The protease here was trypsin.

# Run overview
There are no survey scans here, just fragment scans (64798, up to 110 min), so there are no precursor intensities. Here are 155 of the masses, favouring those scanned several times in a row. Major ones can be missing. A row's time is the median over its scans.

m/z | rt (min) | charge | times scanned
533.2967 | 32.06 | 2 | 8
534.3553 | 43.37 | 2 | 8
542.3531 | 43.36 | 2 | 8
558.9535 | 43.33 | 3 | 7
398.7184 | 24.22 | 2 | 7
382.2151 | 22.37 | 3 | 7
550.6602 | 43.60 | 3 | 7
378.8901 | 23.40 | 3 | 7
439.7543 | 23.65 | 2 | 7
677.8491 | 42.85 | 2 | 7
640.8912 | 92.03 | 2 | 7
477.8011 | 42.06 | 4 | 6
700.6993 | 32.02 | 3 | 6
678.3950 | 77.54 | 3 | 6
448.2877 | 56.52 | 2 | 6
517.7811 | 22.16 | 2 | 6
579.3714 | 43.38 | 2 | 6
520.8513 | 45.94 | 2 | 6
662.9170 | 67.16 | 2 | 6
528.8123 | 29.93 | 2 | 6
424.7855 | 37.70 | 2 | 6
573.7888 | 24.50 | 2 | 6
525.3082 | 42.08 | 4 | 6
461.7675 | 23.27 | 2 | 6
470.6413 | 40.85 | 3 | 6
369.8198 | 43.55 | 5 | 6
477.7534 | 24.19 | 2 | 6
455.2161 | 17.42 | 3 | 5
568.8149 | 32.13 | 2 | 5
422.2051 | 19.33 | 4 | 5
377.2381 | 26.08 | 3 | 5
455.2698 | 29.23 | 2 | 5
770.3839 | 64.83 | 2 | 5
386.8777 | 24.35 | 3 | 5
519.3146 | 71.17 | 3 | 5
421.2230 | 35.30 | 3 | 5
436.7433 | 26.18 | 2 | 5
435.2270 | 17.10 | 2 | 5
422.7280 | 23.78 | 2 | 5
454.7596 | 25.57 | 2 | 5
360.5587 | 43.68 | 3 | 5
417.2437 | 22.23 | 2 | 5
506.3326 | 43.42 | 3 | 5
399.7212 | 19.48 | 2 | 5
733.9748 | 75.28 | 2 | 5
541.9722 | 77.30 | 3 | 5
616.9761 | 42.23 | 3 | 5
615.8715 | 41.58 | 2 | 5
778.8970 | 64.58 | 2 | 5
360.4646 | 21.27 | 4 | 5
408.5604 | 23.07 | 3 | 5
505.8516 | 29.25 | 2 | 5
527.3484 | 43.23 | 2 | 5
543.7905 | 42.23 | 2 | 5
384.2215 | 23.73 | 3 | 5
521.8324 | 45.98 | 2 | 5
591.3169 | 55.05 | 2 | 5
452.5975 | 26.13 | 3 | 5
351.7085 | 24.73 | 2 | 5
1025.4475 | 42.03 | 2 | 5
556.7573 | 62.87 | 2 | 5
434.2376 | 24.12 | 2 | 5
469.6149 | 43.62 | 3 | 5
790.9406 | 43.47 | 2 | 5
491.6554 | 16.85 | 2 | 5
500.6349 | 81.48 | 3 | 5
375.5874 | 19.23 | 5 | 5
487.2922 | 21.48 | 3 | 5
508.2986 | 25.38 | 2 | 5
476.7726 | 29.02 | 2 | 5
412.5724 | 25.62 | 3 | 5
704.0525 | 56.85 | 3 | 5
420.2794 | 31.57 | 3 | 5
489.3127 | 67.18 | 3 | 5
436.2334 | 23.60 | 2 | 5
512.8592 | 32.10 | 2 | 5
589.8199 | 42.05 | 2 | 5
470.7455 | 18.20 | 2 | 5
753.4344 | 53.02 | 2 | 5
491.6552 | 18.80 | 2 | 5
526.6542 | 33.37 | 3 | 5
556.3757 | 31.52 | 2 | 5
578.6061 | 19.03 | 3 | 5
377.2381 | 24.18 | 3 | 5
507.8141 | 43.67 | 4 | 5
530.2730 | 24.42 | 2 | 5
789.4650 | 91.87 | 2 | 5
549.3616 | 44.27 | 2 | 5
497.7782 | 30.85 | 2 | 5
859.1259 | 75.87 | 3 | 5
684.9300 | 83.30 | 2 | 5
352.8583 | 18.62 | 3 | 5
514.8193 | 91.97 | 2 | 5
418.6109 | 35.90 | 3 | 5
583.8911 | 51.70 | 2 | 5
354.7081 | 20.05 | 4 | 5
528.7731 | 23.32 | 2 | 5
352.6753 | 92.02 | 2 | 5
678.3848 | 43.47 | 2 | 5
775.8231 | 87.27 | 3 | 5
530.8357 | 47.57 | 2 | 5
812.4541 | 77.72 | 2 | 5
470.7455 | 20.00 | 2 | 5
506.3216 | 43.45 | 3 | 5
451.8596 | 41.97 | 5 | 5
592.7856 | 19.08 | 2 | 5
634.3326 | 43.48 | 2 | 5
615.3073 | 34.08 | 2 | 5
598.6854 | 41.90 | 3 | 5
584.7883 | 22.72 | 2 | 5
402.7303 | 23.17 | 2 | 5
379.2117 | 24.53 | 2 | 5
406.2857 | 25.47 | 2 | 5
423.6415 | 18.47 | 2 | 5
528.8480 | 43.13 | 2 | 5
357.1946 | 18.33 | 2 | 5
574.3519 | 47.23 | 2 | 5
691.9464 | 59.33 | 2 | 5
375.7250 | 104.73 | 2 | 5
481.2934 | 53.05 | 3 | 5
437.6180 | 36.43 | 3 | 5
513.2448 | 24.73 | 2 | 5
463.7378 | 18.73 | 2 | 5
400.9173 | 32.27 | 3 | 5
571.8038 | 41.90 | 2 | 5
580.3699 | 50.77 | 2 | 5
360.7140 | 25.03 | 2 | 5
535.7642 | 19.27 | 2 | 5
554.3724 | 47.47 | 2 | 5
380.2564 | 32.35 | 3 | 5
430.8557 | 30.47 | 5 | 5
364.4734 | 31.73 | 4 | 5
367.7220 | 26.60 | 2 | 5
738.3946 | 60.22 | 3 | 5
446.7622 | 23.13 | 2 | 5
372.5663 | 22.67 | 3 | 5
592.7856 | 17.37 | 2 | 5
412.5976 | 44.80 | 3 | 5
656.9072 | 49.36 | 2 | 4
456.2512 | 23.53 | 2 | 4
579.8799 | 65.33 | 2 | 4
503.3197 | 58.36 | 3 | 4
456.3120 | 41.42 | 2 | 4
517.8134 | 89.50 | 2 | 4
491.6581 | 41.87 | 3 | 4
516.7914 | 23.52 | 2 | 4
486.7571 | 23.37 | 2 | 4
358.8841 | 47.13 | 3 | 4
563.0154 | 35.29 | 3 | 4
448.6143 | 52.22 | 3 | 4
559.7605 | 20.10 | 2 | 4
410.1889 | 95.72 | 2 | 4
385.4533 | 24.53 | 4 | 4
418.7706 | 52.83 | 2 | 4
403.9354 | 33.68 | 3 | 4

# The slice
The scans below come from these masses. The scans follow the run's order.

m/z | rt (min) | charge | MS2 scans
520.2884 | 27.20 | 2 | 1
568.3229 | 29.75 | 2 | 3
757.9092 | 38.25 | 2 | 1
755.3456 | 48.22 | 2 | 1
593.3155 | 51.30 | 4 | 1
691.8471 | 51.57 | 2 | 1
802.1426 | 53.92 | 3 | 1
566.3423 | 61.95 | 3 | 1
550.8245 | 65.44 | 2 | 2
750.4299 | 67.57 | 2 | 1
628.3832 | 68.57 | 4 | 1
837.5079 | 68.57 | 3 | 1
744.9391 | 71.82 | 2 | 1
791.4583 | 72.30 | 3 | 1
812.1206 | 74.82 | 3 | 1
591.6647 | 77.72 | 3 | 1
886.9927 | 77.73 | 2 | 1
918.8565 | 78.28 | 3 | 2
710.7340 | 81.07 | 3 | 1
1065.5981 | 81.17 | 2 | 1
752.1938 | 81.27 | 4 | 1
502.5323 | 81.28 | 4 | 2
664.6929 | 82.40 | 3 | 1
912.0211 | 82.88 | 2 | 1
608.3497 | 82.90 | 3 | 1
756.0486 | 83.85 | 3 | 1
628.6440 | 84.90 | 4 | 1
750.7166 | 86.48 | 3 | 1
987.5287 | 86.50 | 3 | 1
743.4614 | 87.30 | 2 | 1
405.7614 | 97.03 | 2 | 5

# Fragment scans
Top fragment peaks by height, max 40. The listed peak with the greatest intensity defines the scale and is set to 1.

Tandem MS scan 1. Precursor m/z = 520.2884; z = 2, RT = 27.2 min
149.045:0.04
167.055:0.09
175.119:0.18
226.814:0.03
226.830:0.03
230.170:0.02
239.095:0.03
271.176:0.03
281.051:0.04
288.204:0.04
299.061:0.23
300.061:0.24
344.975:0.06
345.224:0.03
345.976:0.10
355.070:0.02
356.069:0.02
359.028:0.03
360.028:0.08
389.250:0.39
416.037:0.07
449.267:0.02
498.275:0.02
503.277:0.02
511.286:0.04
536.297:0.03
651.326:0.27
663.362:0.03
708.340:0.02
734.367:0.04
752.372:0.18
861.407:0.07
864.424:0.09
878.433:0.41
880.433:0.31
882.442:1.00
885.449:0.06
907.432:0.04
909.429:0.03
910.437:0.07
Top hit: [+304.2071]-GSSDTIR
Assignment confidence: secure
Peak labels: 175.12 = y1, 271.18 = y2-NH3, 288.20 = y2, 389.25 = y3, 449.27 = b2, 511.29 = parent-H2O 2+, 536.30 = b3, 651.33 = b4, 734.37 = b5-H2O, 752.37 = b5

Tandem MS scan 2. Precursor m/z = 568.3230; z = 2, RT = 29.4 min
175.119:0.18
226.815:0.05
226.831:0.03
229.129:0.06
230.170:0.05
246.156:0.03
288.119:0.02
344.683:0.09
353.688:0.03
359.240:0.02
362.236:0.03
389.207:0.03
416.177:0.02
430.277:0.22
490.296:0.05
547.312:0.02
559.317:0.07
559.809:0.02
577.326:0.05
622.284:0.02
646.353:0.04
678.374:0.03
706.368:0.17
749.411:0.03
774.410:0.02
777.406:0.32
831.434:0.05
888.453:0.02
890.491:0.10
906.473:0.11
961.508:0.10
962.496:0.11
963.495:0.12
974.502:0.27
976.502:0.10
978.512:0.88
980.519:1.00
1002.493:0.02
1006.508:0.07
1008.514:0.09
Top hit: [+304.2071]-GQSEAIAR
Assignment confidence: secure
Peak labels: 175.12 = y1, 229.13 = y2-NH3, 246.16 = y2, 288.12 = int(SEA), 359.24 = y3, 362.24 = b1, 416.18 = int(QSEA), 430.28 = y4, 490.30 = b2, 559.32 = y5, 559.81 = parent-NH3 2+, 577.33 = b3, 646.35 = y6, 678.37 = a4, 706.37 = b4, 749.41 = a5, 774.41 = y7, 777.41 = b5, 890.49 = b6

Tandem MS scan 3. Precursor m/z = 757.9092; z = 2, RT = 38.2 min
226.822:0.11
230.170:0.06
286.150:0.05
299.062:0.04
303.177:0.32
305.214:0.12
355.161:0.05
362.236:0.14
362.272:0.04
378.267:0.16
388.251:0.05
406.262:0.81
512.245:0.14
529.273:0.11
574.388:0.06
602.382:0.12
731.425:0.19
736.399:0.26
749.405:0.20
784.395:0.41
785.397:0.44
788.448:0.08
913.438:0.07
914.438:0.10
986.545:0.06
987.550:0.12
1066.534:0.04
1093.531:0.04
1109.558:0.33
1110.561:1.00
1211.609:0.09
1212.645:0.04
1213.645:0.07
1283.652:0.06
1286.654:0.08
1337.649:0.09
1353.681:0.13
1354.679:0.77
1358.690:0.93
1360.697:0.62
Top hit: [+304.2071]-TPVEGPTPEQR
Assignment confidence: secure
Peak labels: 286.15 = y2-NH3, 303.18 = y2, 305.21 = intact tag, 355.16 = int(PEQ), 378.27 = a1, 406.26 = b1, 512.25 = y4-NH3, 529.27 = y4, 574.39 = a3, 602.38 = b3, 731.43 = b4, 784.40 = y7, 788.45 = b5, 913.44 = y8, 986.55 = b7, 1109.56 = y10, 1212.65 = b9

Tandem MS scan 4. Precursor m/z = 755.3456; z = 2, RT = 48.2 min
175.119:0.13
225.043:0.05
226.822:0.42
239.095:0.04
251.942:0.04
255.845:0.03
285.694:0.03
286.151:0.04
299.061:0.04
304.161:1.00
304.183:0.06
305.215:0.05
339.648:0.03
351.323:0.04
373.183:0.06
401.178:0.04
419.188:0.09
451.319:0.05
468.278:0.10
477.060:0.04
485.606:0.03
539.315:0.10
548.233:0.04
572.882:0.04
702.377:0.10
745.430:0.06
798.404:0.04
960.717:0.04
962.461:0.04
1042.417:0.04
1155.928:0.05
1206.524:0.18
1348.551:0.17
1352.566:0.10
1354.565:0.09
Top hit: [+304.2071]-YAYMEEN[+0.9840]ER
Assignment confidence: secure
Peak labels: 175.12 = y1, 286.15 = y2-H2O, 304.16 = y2, 305.22 = intact tag, 401.18 = y3-H2O, 419.19 = y3, 468.28 = b1, 539.32 = b2, 548.23 = y4, 702.38 = b3, 962.46 = b5, 1042.42 = y8, 1206.52 = b7

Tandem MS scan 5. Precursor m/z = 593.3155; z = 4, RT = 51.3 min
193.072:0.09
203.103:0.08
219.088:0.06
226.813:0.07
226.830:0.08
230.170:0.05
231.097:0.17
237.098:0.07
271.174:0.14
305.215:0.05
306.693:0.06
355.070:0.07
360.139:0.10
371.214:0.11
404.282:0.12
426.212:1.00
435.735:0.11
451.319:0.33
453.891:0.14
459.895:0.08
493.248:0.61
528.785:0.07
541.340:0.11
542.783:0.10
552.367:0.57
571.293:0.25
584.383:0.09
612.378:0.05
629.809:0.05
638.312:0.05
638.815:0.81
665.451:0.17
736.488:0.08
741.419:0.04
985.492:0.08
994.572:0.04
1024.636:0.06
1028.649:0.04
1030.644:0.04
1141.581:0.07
Top hit: no confident match

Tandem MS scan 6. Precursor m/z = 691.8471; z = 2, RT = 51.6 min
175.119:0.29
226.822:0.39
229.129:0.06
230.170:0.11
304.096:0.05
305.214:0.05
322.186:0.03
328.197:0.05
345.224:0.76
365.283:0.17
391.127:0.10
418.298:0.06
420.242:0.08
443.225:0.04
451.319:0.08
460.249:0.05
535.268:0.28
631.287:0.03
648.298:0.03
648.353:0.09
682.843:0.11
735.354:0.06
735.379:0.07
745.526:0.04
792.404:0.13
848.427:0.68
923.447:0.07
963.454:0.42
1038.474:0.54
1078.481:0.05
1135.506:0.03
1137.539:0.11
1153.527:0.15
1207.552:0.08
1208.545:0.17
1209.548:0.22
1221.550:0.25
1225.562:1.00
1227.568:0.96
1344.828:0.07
Top hit: [+304.2071]-DDLSGMDVAR
Assignment confidence: secure
Peak labels: 175.12 = y1, 229.13 = y2-NH3, 304.10 = int(GMD), 305.21 = intact tag, 328.20 = y3-NH3, 345.22 = y3, 391.13 = int(SGMD), 420.24 = b1, 443.23 = y4-NH3, 460.25 = y4, 535.27 = b2, 631.29 = y6-NH3, 648.35 = b3, 682.84 = parent-H2O 2+, 735.38 = b4, 792.40 = b5, 848.43 = y8, 923.45 = b6, 963.45 = y9, 1038.47 = b7, 1137.54 = b8

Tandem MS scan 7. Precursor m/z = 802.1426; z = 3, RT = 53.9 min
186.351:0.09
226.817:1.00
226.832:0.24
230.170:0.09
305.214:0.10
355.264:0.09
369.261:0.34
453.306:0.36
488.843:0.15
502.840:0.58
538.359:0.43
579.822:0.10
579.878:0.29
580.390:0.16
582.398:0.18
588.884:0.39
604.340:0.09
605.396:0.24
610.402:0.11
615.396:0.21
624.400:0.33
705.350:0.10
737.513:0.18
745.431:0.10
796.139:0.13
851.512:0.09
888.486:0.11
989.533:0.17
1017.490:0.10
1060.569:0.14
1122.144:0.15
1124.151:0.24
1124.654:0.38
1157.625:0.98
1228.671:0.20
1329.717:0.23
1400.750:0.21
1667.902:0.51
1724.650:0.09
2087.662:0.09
Top hit: [+304.2071]-K[+304.2071]PAVATAPATGQVQSLTR
Assignment confidence: secure
Peak labels: 305.21 = intact tag, 369.26 = b1 2+, 453.31 = b3 2+, 502.84 = b4 2+, 538.36 = b5 2+, 579.88 = b6-H2O 2+, 588.88 = b6 2+, 604.34 = y5, 615.40 = b7-H2O 2+, 624.40 = b7 2+, 737.51 = b1, 796.14 = parent-H2O 3+, 851.51 = b12 2+, 888.49 = y8, 989.53 = y9, 1060.57 = y10, 1157.63 = y11, 1228.67 = y12, 1329.72 = y13, 1400.75 = y14, 1667.90 = y17

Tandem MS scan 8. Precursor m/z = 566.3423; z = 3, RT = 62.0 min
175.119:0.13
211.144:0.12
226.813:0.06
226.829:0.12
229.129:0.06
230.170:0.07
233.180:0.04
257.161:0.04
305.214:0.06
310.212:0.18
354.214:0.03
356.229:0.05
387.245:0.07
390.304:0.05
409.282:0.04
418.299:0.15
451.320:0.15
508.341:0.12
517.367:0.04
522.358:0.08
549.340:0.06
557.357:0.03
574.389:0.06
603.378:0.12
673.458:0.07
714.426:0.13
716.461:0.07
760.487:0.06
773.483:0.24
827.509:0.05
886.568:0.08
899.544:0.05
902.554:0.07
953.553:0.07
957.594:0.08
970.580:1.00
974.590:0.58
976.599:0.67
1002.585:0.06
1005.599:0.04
Top hit: [+304.2071]-LVGVSVDSQGK[+304.2071]
Assignment confidence: secure
Peak labels: 305.21 = intact tag, 390.30 = a1, 418.30 = b1, 451.32 = y1, 508.34 = y2, 517.37 = b2, 574.39 = b3, 673.46 = b4, 760.49 = b5, 974.59 = b7

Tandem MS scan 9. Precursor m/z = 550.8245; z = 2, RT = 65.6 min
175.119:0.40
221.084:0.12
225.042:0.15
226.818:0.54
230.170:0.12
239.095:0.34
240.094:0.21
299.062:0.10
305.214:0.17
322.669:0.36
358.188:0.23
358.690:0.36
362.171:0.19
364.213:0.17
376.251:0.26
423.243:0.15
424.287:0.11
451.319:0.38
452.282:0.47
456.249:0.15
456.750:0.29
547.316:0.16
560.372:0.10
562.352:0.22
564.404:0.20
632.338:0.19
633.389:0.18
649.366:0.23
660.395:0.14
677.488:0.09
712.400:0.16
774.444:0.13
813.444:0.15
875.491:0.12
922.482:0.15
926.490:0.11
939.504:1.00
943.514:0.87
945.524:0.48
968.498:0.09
Top hit: none found

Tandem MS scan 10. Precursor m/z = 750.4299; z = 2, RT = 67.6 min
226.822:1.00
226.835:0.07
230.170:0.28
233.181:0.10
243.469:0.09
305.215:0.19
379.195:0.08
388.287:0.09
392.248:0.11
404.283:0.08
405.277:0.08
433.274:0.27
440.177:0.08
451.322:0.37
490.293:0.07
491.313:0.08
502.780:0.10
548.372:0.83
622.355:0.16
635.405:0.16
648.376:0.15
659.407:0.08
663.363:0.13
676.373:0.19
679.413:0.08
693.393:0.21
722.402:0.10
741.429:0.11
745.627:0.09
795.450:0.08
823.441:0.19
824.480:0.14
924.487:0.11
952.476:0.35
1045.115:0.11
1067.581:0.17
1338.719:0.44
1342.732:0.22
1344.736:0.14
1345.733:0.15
Top hit: [+304.2071]-QGWFEPK[+304.2071]
Assignment confidence: secure
Peak labels: 305.22 = intact tag, 405.28 = a1, 433.27 = b1, 451.32 = y1, 490.29 = b2, 548.37 = y2, 648.38 = a3, 659.41 = y3-H2O, 676.37 = b3, 741.43 = parent-H2O 2+, 795.45 = a4, 823.44 = b4, 824.48 = y4, 924.49 = a5, 952.48 = b5, 1067.58 = y6

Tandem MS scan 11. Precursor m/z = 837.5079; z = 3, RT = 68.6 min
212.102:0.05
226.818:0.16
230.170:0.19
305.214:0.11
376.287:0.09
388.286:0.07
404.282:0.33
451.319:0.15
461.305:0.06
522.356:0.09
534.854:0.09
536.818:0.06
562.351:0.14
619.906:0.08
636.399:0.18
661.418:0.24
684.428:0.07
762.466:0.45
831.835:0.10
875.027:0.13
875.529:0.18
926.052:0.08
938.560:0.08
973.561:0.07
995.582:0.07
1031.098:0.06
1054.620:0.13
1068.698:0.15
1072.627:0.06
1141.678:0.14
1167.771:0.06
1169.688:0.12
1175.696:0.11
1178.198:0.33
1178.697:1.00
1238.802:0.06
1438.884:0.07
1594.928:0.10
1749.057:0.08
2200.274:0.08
Top hit: [+304.2071]-VGTVTPNVAEAVK[+304.2071]NAK[+304.2071]
Assignment confidence: secure
Peak labels: 212.10 = int(PN), 305.21 = intact tag, 376.29 = a1, 404.28 = b1, 451.32 = y1, 461.31 = b2, 522.36 = y2, 534.85 = y4 2+, 562.35 = b3, 619.91 = y6 2+, 636.40 = y3, 661.42 = b4, 684.43 = y7 2+, 762.47 = b5, 831.84 = parent-NH3 3+, 875.03 = y11 2+, 875.53 = y11 2+ isotope, 973.56 = b7, 1054.62 = b8-H2O, 1068.70 = y4, 1072.63 = b8, 1167.77 = y5, 1238.80 = y6, 1438.88 = y8, 1749.06 = y11

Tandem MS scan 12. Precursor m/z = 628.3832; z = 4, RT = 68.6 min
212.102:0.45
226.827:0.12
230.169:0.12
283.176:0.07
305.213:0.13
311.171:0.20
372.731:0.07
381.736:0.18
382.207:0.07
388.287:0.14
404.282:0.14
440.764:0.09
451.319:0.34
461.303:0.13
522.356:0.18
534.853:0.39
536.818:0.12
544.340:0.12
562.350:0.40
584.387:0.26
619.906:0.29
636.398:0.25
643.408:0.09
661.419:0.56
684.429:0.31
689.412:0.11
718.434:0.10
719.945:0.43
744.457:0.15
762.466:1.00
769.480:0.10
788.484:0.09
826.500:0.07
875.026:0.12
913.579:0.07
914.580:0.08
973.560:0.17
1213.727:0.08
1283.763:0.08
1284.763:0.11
Same neutral mass as scan 11, at another charge and at about the same time. Shared peaks include scan 11's b7, y1, y2, y3, y4 2+, y6 2+, y7 2+ and y11 2+.
Top hit: [+304.2071]-VGTVTPNVAEAVK[+304.2071]NAK[+304.2071]
Assignment confidence: secure
Peak labels: 212.10 = int(PN), 305.21 = intact tag, 311.17 = int(PNV), 382.21 = int(PNVA), 404.28 = b1, 451.32 = y1, 461.30 = b2, 522.36 = y2, 534.85 = y4 2+, 544.34 = b3-H2O, 562.35 = b3, 584.39 = y5 2+, 619.91 = y6 2+, 636.40 = y3, 643.41 = b4-H2O, 661.42 = b4, 684.43 = y7 2+, 719.95 = y8 2+, 744.46 = b5-H2O, 762.47 = b5, 769.48 = y9 2+, 826.50 = y10 2+, 875.03 = y11 2+, 973.56 = b7

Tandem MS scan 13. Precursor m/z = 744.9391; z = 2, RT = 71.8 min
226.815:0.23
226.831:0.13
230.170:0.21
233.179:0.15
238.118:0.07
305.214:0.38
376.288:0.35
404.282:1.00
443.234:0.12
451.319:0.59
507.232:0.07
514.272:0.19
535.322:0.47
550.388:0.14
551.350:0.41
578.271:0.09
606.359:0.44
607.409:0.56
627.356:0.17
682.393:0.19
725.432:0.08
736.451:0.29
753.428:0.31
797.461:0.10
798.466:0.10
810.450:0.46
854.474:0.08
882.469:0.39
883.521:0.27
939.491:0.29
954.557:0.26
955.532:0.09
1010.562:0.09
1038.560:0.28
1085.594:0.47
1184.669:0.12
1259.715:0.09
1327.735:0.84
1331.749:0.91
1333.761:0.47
Top hit: [+304.2071]-VMAFEGVK[+304.2071]
Assignment confidence: secure
Peak labels: 305.21 = intact tag, 376.29 = a1, 404.28 = b1, 451.32 = y1, 535.32 = b2, 550.39 = y2, 606.36 = b3, 607.41 = y3, 725.43 = a4, 736.45 = y4, 753.43 = b4, 854.47 = a5, 882.47 = b5, 883.52 = y5, 939.49 = b6, 954.56 = y6, 1010.56 = a7, 1038.56 = b7, 1085.59 = y7

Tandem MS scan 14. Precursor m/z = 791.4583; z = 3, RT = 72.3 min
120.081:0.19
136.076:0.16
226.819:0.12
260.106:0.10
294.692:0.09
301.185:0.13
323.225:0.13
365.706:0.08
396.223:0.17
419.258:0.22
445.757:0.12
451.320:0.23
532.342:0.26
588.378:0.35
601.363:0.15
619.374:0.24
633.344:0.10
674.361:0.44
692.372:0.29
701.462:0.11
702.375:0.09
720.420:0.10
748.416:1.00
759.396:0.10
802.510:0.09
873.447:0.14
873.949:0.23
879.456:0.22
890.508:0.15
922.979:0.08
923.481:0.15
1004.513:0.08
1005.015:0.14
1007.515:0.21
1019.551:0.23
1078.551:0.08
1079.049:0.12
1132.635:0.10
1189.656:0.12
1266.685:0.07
Top hit: [+304.2071]-MGAQVVELGPVNATIHK[+304.2071]
Assignment confidence: secure
Peak labels: 294.69 = y2 2+, 451.32 = y1, 588.38 = y2, 674.36 = b4-H2O, 692.37 = b4, 701.46 = y3, 802.51 = y4, 890.51 = b6, 1019.55 = b7, 1132.64 = b8, 1189.66 = b9

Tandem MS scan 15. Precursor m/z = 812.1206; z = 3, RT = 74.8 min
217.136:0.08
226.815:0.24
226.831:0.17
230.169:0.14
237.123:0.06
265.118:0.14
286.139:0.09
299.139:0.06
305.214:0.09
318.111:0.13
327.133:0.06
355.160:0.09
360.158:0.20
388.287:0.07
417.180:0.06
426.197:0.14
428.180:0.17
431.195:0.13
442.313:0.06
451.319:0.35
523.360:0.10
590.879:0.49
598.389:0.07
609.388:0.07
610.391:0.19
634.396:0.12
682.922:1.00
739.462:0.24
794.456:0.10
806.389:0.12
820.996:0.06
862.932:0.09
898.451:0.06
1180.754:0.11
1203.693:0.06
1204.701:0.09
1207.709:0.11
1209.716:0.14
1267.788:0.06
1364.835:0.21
Top hit: LMDAVTYYLPSPAEK[+304.2071]K[+304.2071]
Assignment confidence: secure
Peak labels: 217.14 = a2, 237.12 = int(TY-CO), 265.12 = int(TY), 286.14 = int(DAV), 299.14 = int(YY-CO), 305.21 = intact tag, 318.11 = int(MDA), 327.13 = int(YY), 360.16 = b3, 417.18 = int(MDAV), 428.18 = int(TYY), 431.20 = b4, 442.31 = y2 2+, 451.32 = y1, 590.88 = y5 2+, 634.40 = y6 2+, 682.92 = y7 2+, 739.46 = y8 2+, 821.00 = y9 2+, 1180.75 = y5, 1267.79 = y6, 1364.84 = y7

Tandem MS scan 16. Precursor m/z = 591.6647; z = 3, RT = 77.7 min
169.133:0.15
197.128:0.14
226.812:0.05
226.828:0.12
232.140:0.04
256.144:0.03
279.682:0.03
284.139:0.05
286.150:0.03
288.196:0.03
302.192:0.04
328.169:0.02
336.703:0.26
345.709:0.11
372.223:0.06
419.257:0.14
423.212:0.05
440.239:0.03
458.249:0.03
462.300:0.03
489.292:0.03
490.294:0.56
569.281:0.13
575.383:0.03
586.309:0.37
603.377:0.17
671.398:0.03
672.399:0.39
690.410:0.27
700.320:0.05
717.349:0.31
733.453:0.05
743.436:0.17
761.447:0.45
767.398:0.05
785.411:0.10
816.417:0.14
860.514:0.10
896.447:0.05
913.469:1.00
Top hit: [+304.2071]-NAISAVPVMPWRQ
Assignment confidence: secure
Peak labels: 169.13 = int(VP-CO), 197.13 = int(VP), 256.14 = int(PW-CO), 284.14 = int(PW), 286.15 = y2-NH3, 328.17 = int(PVM), 419.26 = b1, 440.24 = int(PWR), 462.30 = a2, 490.29 = b2, 569.28 = y4-NH3, 575.38 = a3, 586.31 = y4, 603.38 = b3, 672.40 = b4-H2O, 690.41 = b4, 700.32 = y5-NH3, 717.35 = y5, 733.45 = a5, 743.44 = b5-H2O, 761.45 = b5, 767.40 = int(PVMPWR), 816.42 = y6, 860.51 = b6, 896.45 = y7-NH3, 913.47 = y7

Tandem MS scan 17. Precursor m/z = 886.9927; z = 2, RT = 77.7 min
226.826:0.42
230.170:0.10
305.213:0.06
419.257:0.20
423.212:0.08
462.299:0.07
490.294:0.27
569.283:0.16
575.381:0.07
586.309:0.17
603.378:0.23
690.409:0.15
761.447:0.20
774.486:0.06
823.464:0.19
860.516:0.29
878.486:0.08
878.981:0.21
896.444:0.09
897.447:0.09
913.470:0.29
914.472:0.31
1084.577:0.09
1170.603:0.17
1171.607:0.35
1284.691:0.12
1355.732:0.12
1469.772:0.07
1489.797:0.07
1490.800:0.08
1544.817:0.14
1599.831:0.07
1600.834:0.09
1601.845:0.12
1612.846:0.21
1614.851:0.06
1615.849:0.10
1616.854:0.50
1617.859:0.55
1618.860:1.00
Same neutral mass as scan 16, in a different charge state and at about the same time. The peaks in common include that scan's b1, b2, b3, b4, b5, b6, y4 and y7.
Top hit: [+304.2071]-NAISAVPVMPWRQ
Assignment confidence: secure
Peak labels: 305.21 = intact tag, 419.26 = b1, 462.30 = a2, 490.29 = b2, 569.28 = y4-NH3, 575.38 = a3, 586.31 = y4, 603.38 = b3, 690.41 = b4, 761.45 = b5, 860.52 = b6, 878.49 = parent-NH3 2+, 896.44 = y7-NH3, 897.45 = y7-NH3 isotope, 913.47 = y7, 914.47 = y7 isotope, 1170.60 = y10

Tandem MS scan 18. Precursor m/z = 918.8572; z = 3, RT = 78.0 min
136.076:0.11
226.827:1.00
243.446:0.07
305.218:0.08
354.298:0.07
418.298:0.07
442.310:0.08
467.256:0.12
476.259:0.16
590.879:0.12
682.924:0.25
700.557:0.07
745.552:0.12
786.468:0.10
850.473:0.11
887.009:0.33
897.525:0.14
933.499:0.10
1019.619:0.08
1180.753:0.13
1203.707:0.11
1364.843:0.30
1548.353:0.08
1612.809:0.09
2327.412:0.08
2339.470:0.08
Against scan 15, this peptide measures about 320.21 Da heavier. Recurring here: that scan's y2 2+, y5, y5 2+, y7 and y7 2+.
Top hit: [+304.2071]-LM[+15.9949]DAVTYYLPSPAEK[+304.2071]K[+304.2071]
Assignment confidence: probable
Peak labels: 136.08 = immonium Y, 418.30 = b1, 442.31 = y2 2+, 590.88 = y5 2+, 682.92 = y7 2+, 786.47 = b5-CH4SO, 850.47 = b5, 897.53 = parent-CH4SO 3+, 933.50 = b6-H2O, 1180.75 = y5, 1364.84 = y7

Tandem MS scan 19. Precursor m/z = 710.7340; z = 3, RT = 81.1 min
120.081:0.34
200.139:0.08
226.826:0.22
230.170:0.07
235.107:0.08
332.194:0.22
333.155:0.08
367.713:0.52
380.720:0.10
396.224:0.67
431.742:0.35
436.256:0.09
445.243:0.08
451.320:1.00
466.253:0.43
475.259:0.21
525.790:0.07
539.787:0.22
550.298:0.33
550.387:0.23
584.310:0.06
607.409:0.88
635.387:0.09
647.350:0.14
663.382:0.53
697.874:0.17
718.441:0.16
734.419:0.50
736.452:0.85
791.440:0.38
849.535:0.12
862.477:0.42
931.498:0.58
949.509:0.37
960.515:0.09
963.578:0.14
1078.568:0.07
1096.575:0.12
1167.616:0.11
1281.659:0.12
Top hit: [+304.2071]-MNIAGASFANIEGVK[+304.2071]
Assignment confidence: secure
Peak labels: 120.08 = immonium F, 235.11 = int(SF), 333.16 = int(FAN), 436.26 = b1, 451.32 = y1, 550.30 = b2, 550.39 = y2, 607.41 = y3, 635.39 = a3, 663.38 = b3, 718.44 = y4-H2O, 734.42 = b4, 736.45 = y4, 791.44 = b5, 849.54 = y5, 862.48 = b6, 931.50 = b7-H2O, 949.51 = b7, 963.58 = y6, 1078.57 = b8-H2O, 1096.58 = b8, 1167.62 = b9, 1281.66 = b10

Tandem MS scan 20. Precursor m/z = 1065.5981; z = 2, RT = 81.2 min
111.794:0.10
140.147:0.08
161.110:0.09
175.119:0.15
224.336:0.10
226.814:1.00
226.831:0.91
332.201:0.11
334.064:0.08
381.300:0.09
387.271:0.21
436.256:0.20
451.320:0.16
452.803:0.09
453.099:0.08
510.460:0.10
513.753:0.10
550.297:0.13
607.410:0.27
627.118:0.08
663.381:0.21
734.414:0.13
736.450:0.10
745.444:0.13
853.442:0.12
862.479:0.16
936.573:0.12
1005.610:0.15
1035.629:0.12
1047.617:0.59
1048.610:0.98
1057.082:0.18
Same neutral mass as scan 19, at another charge and at about the same time. The peaks in common include scan 19's b1, b2, b3, b4, b6, y1, y3 and y4.
Top hit: [+304.2071]-MNIAGASFANIEGVK[+304.2071]
Assignment confidence: secure
Peak labels: 436.26 = b1, 451.32 = y1, 550.30 = b2, 607.41 = y3, 663.38 = b3, 734.41 = b4, 736.45 = y4, 862.48 = b6, 1057.08 = parent-NH3 2+

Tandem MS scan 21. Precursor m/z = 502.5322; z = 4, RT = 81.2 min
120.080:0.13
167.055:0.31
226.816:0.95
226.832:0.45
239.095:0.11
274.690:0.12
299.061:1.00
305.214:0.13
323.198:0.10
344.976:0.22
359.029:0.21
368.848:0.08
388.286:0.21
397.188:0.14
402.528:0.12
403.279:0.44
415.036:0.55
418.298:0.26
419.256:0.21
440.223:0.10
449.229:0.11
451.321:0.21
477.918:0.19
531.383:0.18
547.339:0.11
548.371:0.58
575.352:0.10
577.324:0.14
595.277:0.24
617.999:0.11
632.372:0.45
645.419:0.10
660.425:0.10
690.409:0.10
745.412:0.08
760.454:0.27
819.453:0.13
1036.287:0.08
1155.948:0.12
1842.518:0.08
Top hit: no confident match

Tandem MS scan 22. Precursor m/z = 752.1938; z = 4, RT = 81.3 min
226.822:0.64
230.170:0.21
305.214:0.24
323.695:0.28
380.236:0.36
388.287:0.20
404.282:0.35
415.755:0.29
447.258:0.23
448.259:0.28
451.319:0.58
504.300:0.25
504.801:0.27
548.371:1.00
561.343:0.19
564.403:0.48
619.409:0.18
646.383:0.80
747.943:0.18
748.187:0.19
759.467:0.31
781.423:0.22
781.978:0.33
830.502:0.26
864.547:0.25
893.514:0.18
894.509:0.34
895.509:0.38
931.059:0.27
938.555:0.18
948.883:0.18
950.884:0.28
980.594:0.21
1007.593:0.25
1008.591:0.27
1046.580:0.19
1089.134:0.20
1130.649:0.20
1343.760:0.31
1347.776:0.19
Top hit: [+304.2071]-VNQLASEVNALK[+304.2071]HENSVLK[+304.2071]
Assignment confidence: secure
Peak labels: 305.21 = intact tag, 404.28 = b1, 451.32 = y1, 564.40 = y2, 646.38 = b3, 747.94 = parent-NH3 4+, 748.19 = parent-NH3 4+ isotope, 759.47 = b4, 781.98 = y8 2+, 830.50 = b5, 864.55 = y5, 931.06 = y11 2+, 938.56 = b12 2+, 980.59 = y12 2+, 1046.58 = b7, 1130.65 = y7

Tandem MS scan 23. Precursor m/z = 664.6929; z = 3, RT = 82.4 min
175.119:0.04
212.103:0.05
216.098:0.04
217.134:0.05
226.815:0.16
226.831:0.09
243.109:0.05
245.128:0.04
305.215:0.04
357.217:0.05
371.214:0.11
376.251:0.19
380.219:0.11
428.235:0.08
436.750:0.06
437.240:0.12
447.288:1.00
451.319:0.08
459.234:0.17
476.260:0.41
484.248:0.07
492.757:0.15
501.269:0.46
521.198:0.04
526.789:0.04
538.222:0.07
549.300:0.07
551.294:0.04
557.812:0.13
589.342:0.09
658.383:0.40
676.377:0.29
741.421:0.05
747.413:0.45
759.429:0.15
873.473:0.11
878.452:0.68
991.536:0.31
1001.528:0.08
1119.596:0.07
Top hit: [+304.2071]-AAPNTNQLMASLPFGR
Assignment confidence: secure
Peak labels: 175.12 = y1, 212.10 = int(PN), 216.10 = int(NT), 217.13 = int(PF-CO), 243.11 = int(NQ), 245.13 = int(PF), 305.22 = intact tag, 376.25 = b1, 447.29 = b2, 459.23 = y4-NH3, 476.26 = y4, 551.29 = y10-H2O 2+, 589.34 = y5, 658.38 = b4, 676.38 = y6, 741.42 = b5-H2O, 747.41 = y7, 759.43 = b5, 873.47 = b6, 878.45 = y8, 991.54 = y9, 1001.53 = b7, 1119.60 = y10

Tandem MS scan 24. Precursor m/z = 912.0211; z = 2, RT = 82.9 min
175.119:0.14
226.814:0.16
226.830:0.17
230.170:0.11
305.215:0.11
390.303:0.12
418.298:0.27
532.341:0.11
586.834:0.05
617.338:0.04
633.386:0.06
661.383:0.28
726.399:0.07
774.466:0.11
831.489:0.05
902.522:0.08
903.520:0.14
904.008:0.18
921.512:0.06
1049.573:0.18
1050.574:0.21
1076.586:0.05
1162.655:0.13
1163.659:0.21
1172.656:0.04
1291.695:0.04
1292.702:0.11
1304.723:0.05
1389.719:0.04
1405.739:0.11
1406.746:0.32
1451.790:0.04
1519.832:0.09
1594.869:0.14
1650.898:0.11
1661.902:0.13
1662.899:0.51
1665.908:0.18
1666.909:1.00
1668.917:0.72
Top hit: [+304.2071]-LNELGASSINFVVR
Assignment confidence: secure
Peak labels: 175.12 = y1, 305.22 = intact tag, 390.30 = a1, 418.30 = b1, 532.34 = b2, 617.34 = y5-NH3, 633.39 = a3, 661.38 = b3, 774.47 = b4, 831.49 = b5, 902.52 = b6, 921.51 = y8, 1049.57 = y10, 1050.57 = y10 isotope, 1076.59 = b8, 1162.66 = y11, 1172.66 = b9-NH3, 1291.70 = y12, 1405.74 = y13

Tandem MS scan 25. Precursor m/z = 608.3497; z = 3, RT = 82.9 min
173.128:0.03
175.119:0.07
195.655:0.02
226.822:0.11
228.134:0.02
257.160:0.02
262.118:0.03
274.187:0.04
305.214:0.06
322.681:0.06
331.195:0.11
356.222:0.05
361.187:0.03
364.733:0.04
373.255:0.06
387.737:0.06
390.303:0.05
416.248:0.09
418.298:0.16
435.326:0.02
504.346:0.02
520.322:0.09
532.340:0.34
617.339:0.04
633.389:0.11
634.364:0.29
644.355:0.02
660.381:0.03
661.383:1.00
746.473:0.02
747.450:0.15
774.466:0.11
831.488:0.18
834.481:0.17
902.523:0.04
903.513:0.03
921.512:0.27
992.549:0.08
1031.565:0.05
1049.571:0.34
The same neutral mass as scan 24, at another charge and at about the same time. Shared peaks include scan 24's b2, b3, b4, b5, b6, y1, y8 and y10.
Top hit: [+304.2071]-LNELGASSINFVVR
Assignment confidence: secure
Peak labels: 175.12 = y1, 228.13 = int(IN), 257.16 = y2-NH3, 262.12 = int(NF), 274.19 = y2, 305.21 = intact tag, 361.19 = int(NFV), 373.26 = y3, 390.30 = a1, 418.30 = b1, 504.35 = a2, 520.32 = y4, 532.34 = b2, 617.34 = y5-NH3, 633.39 = a3, 634.36 = y5, 644.36 = b3-NH3, 661.38 = b3, 746.47 = a4, 747.45 = y6, 774.47 = b4, 831.49 = b5, 834.48 = y7, 902.52 = b6, 921.51 = y8, 992.55 = y9, 1031.57 = y10-H2O, 1049.57 = y10

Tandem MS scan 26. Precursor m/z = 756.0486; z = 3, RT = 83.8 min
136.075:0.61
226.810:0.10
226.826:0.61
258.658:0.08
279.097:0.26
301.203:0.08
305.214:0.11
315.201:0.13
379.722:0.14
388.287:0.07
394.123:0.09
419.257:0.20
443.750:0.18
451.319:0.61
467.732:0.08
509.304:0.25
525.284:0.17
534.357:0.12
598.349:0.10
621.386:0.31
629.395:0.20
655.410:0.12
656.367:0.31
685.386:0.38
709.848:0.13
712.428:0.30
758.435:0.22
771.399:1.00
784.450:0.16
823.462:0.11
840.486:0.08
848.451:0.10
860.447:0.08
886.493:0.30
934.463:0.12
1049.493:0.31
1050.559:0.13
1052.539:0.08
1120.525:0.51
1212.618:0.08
Top hit: [+304.2071]-GFFDYDALNAYSM[+15.9949]K[+304.2071]
Assignment confidence: secure
Peak labels: 136.08 = immonium Y, 279.10 = int(DY), 305.21 = intact tag, 394.12 = int(DYD), 451.32 = y1, 509.30 = b2, 534.36 = y2-CH4SO, 598.35 = y2, 621.39 = y3-CH4SO, 656.37 = b3, 685.39 = y3, 771.40 = b4, 784.45 = y4-CH4SO, 848.45 = y4, 934.46 = b5, 1049.49 = b6, 1120.53 = b7
Probably co-isolated: [+304.2071]-NPLEQYYLVQGGFK[+304.2071], charge 3, m/z 755.43; its peaks: 629.40 = b3, 655.41 = y3, 712.43 = y4, 758.44 = b4, 840.49 = y5, 886.49 = b5, 1212.62 = b7

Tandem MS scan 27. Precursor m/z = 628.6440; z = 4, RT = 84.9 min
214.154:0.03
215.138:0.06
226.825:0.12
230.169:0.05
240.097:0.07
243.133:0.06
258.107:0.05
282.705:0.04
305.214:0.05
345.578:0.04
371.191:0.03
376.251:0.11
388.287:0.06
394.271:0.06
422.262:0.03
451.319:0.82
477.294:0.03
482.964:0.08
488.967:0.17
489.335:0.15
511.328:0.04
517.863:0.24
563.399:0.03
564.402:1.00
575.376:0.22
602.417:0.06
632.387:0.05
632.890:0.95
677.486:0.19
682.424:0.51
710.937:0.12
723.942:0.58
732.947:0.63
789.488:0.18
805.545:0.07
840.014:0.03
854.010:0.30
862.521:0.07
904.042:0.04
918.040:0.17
Top hit: [+304.2071]-ALLK[+304.2071]DDVTLEQIIK[+304.2071]
Assignment confidence: secure
Peak labels: 215.14 = int(TL), 240.10 = int(EQ-H2O), 243.13 = int(LE), 258.11 = int(EQ), 282.71 = y2 2+, 305.21 = intact tag, 371.19 = int(LEQ), 376.25 = b1, 451.32 = y1, 489.34 = b2, 517.86 = b4 2+, 564.40 = y2, 575.38 = b5 2+, 602.42 = b3, 632.89 = b6 2+, 677.49 = y3, 682.42 = b7 2+, 723.94 = b8-H2O 2+, 732.95 = b8 2+, 789.49 = b9 2+, 805.55 = y4, 854.01 = b10 2+, 918.04 = b11 2+

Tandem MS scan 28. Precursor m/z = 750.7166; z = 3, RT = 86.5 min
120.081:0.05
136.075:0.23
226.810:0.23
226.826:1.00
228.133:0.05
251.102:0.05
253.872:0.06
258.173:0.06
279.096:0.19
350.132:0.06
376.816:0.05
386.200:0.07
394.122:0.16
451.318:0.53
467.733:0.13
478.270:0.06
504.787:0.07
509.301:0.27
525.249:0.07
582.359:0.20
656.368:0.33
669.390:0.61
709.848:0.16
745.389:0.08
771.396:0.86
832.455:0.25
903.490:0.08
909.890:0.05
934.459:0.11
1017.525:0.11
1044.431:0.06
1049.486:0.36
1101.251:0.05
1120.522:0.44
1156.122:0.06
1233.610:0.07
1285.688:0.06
Compared with scan 26, this peptide measures about 16.00 Da lighter. Recurring here: scan 26's b2, b3, b4, b5, b6, b7 and y1. Moved by the same mass: that scan's y2 to 582.36, y3 to 669.39, y4 to 832.46.
Top hit: [+304.2071]-GFFDYDALNAYSMK[+304.2071]
Assignment confidence: secure
Peak labels: 120.08 = immonium F, 136.08 = immonium Y, 228.13 = int(LN), 251.10 = int(YS), 279.10 = int(DY), 350.13 = int(YDA), 394.12 = int(DYD), 451.32 = y1, 509.30 = b2, 582.36 = y2, 656.37 = b3, 669.39 = y3, 771.40 = b4, 832.46 = y4, 903.49 = y5, 934.46 = b5, 1017.53 = y6, 1049.49 = b6, 1120.52 = b7, 1233.61 = b8

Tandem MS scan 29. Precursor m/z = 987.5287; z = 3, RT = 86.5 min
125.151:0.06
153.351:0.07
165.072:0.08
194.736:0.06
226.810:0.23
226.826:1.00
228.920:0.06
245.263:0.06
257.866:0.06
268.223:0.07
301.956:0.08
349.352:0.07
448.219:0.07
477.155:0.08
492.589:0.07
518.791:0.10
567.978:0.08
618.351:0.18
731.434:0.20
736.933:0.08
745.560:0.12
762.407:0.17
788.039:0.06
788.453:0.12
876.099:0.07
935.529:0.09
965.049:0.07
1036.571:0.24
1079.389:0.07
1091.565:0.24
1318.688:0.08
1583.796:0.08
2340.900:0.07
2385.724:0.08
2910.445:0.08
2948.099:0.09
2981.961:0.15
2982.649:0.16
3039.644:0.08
Top hit: [+304.2071]-QNALGFTPLNPANNLSELTATAATAR
Assignment confidence: probable
Peak labels: 618.35 = b3, 731.43 = b4, 762.41 = y8, 788.45 = b5, 935.53 = b6, 1036.57 = b7, 1091.57 = y11, 1318.69 = y13, 1583.80 = y16-NH3

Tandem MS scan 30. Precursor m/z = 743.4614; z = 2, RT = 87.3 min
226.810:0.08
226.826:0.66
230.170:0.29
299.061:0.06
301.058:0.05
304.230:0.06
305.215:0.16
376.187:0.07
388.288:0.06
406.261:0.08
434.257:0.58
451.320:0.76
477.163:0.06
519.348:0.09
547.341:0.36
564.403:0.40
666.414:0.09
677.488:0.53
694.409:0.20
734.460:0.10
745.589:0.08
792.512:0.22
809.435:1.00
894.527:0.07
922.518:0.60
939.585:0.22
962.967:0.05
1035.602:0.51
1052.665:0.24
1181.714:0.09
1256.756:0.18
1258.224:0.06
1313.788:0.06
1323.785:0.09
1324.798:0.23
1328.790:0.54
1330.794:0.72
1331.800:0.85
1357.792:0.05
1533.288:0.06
Top hit: [+304.2071]-ELFDLIK[+304.2071]
Assignment confidence: secure
Peak labels: 305.22 = intact tag, 376.19 = int(LFD), 406.26 = a1, 434.26 = b1, 451.32 = y1, 519.35 = a2, 547.34 = b2, 564.40 = y2, 666.41 = a3, 677.49 = y3, 694.41 = b3, 734.46 = parent-H2O 2+, 792.51 = y4, 809.44 = b4, 894.53 = a5, 922.52 = b5, 939.59 = y5, 1035.60 = b6, 1052.67 = y6

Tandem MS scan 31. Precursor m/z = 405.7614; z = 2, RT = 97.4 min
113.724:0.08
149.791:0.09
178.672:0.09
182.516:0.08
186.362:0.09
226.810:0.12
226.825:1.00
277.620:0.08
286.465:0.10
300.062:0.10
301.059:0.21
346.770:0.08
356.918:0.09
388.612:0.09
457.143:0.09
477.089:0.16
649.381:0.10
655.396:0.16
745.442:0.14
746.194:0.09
Top hit: unknown

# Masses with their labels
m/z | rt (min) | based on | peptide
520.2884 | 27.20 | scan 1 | [+304.2071]-GSSDTIR
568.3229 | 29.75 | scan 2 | [+304.2071]-GQSEAIAR
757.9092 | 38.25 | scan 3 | [+304.2071]-TPVEGPTPEQR
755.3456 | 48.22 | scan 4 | [+304.2071]-YAYMEEN[+0.9840]ER
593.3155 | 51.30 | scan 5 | no label
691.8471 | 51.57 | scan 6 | [+304.2071]-DDLSGMDVAR
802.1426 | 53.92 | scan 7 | [+304.2071]-K[+304.2071]PAVATAPATGQVQSLTR
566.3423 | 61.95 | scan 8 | [+304.2071]-LVGVSVDSQGK[+304.2071]
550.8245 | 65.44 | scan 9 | no label
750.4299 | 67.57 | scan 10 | [+304.2071]-QGWFEPK[+304.2071]
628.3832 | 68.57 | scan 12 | [+304.2071]-VGTVTPNVAEAVK[+304.2071]NAK[+304.2071]
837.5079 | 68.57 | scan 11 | [+304.2071]-VGTVTPNVAEAVK[+304.2071]NAK[+304.2071]
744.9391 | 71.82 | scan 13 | [+304.2071]-VMAFEGVK[+304.2071]
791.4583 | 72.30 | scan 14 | [+304.2071]-MGAQVVELGPVNATIHK[+304.2071]
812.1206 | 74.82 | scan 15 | LMDAVTYYLPSPAEK[+304.2071]K[+304.2071]
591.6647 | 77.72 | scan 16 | [+304.2071]-NAISAVPVMPWRQ
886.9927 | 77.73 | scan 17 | [+304.2071]-NAISAVPVMPWRQ
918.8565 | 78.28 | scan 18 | [+304.2071]-LM[+15.9949]DAVTYYLPSPAEK[+304.2071]K[+304.2071]
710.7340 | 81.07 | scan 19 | [+304.2071]-MNIAGASFANIEGVK[+304.2071]
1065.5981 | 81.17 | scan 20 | [+304.2071]-MNIAGASFANIEGVK[+304.2071]
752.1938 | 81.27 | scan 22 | [+304.2071]-VNQLASEVNALK[+304.2071]HENSVLK[+304.2071]
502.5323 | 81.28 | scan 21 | no label
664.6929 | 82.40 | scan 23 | [+304.2071]-AAPNTNQLMASLPFGR
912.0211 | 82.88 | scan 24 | [+304.2071]-LNELGASSINFVVR
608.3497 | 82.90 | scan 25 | [+304.2071]-LNELGASSINFVVR
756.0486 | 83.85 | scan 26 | [+304.2071]-GFFDYDALNAYSM[+15.9949]K[+304.2071]
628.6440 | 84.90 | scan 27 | [+304.2071]-ALLK[+304.2071]DDVTLEQIIK[+304.2071]
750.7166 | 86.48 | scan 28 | [+304.2071]-GFFDYDALNAYSMK[+304.2071]
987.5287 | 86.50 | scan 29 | [+304.2071]-QNALGFTPLNPANNLSELTATAATAR
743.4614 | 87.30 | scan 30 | [+304.2071]-ELFDLIK[+304.2071]
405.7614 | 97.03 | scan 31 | no label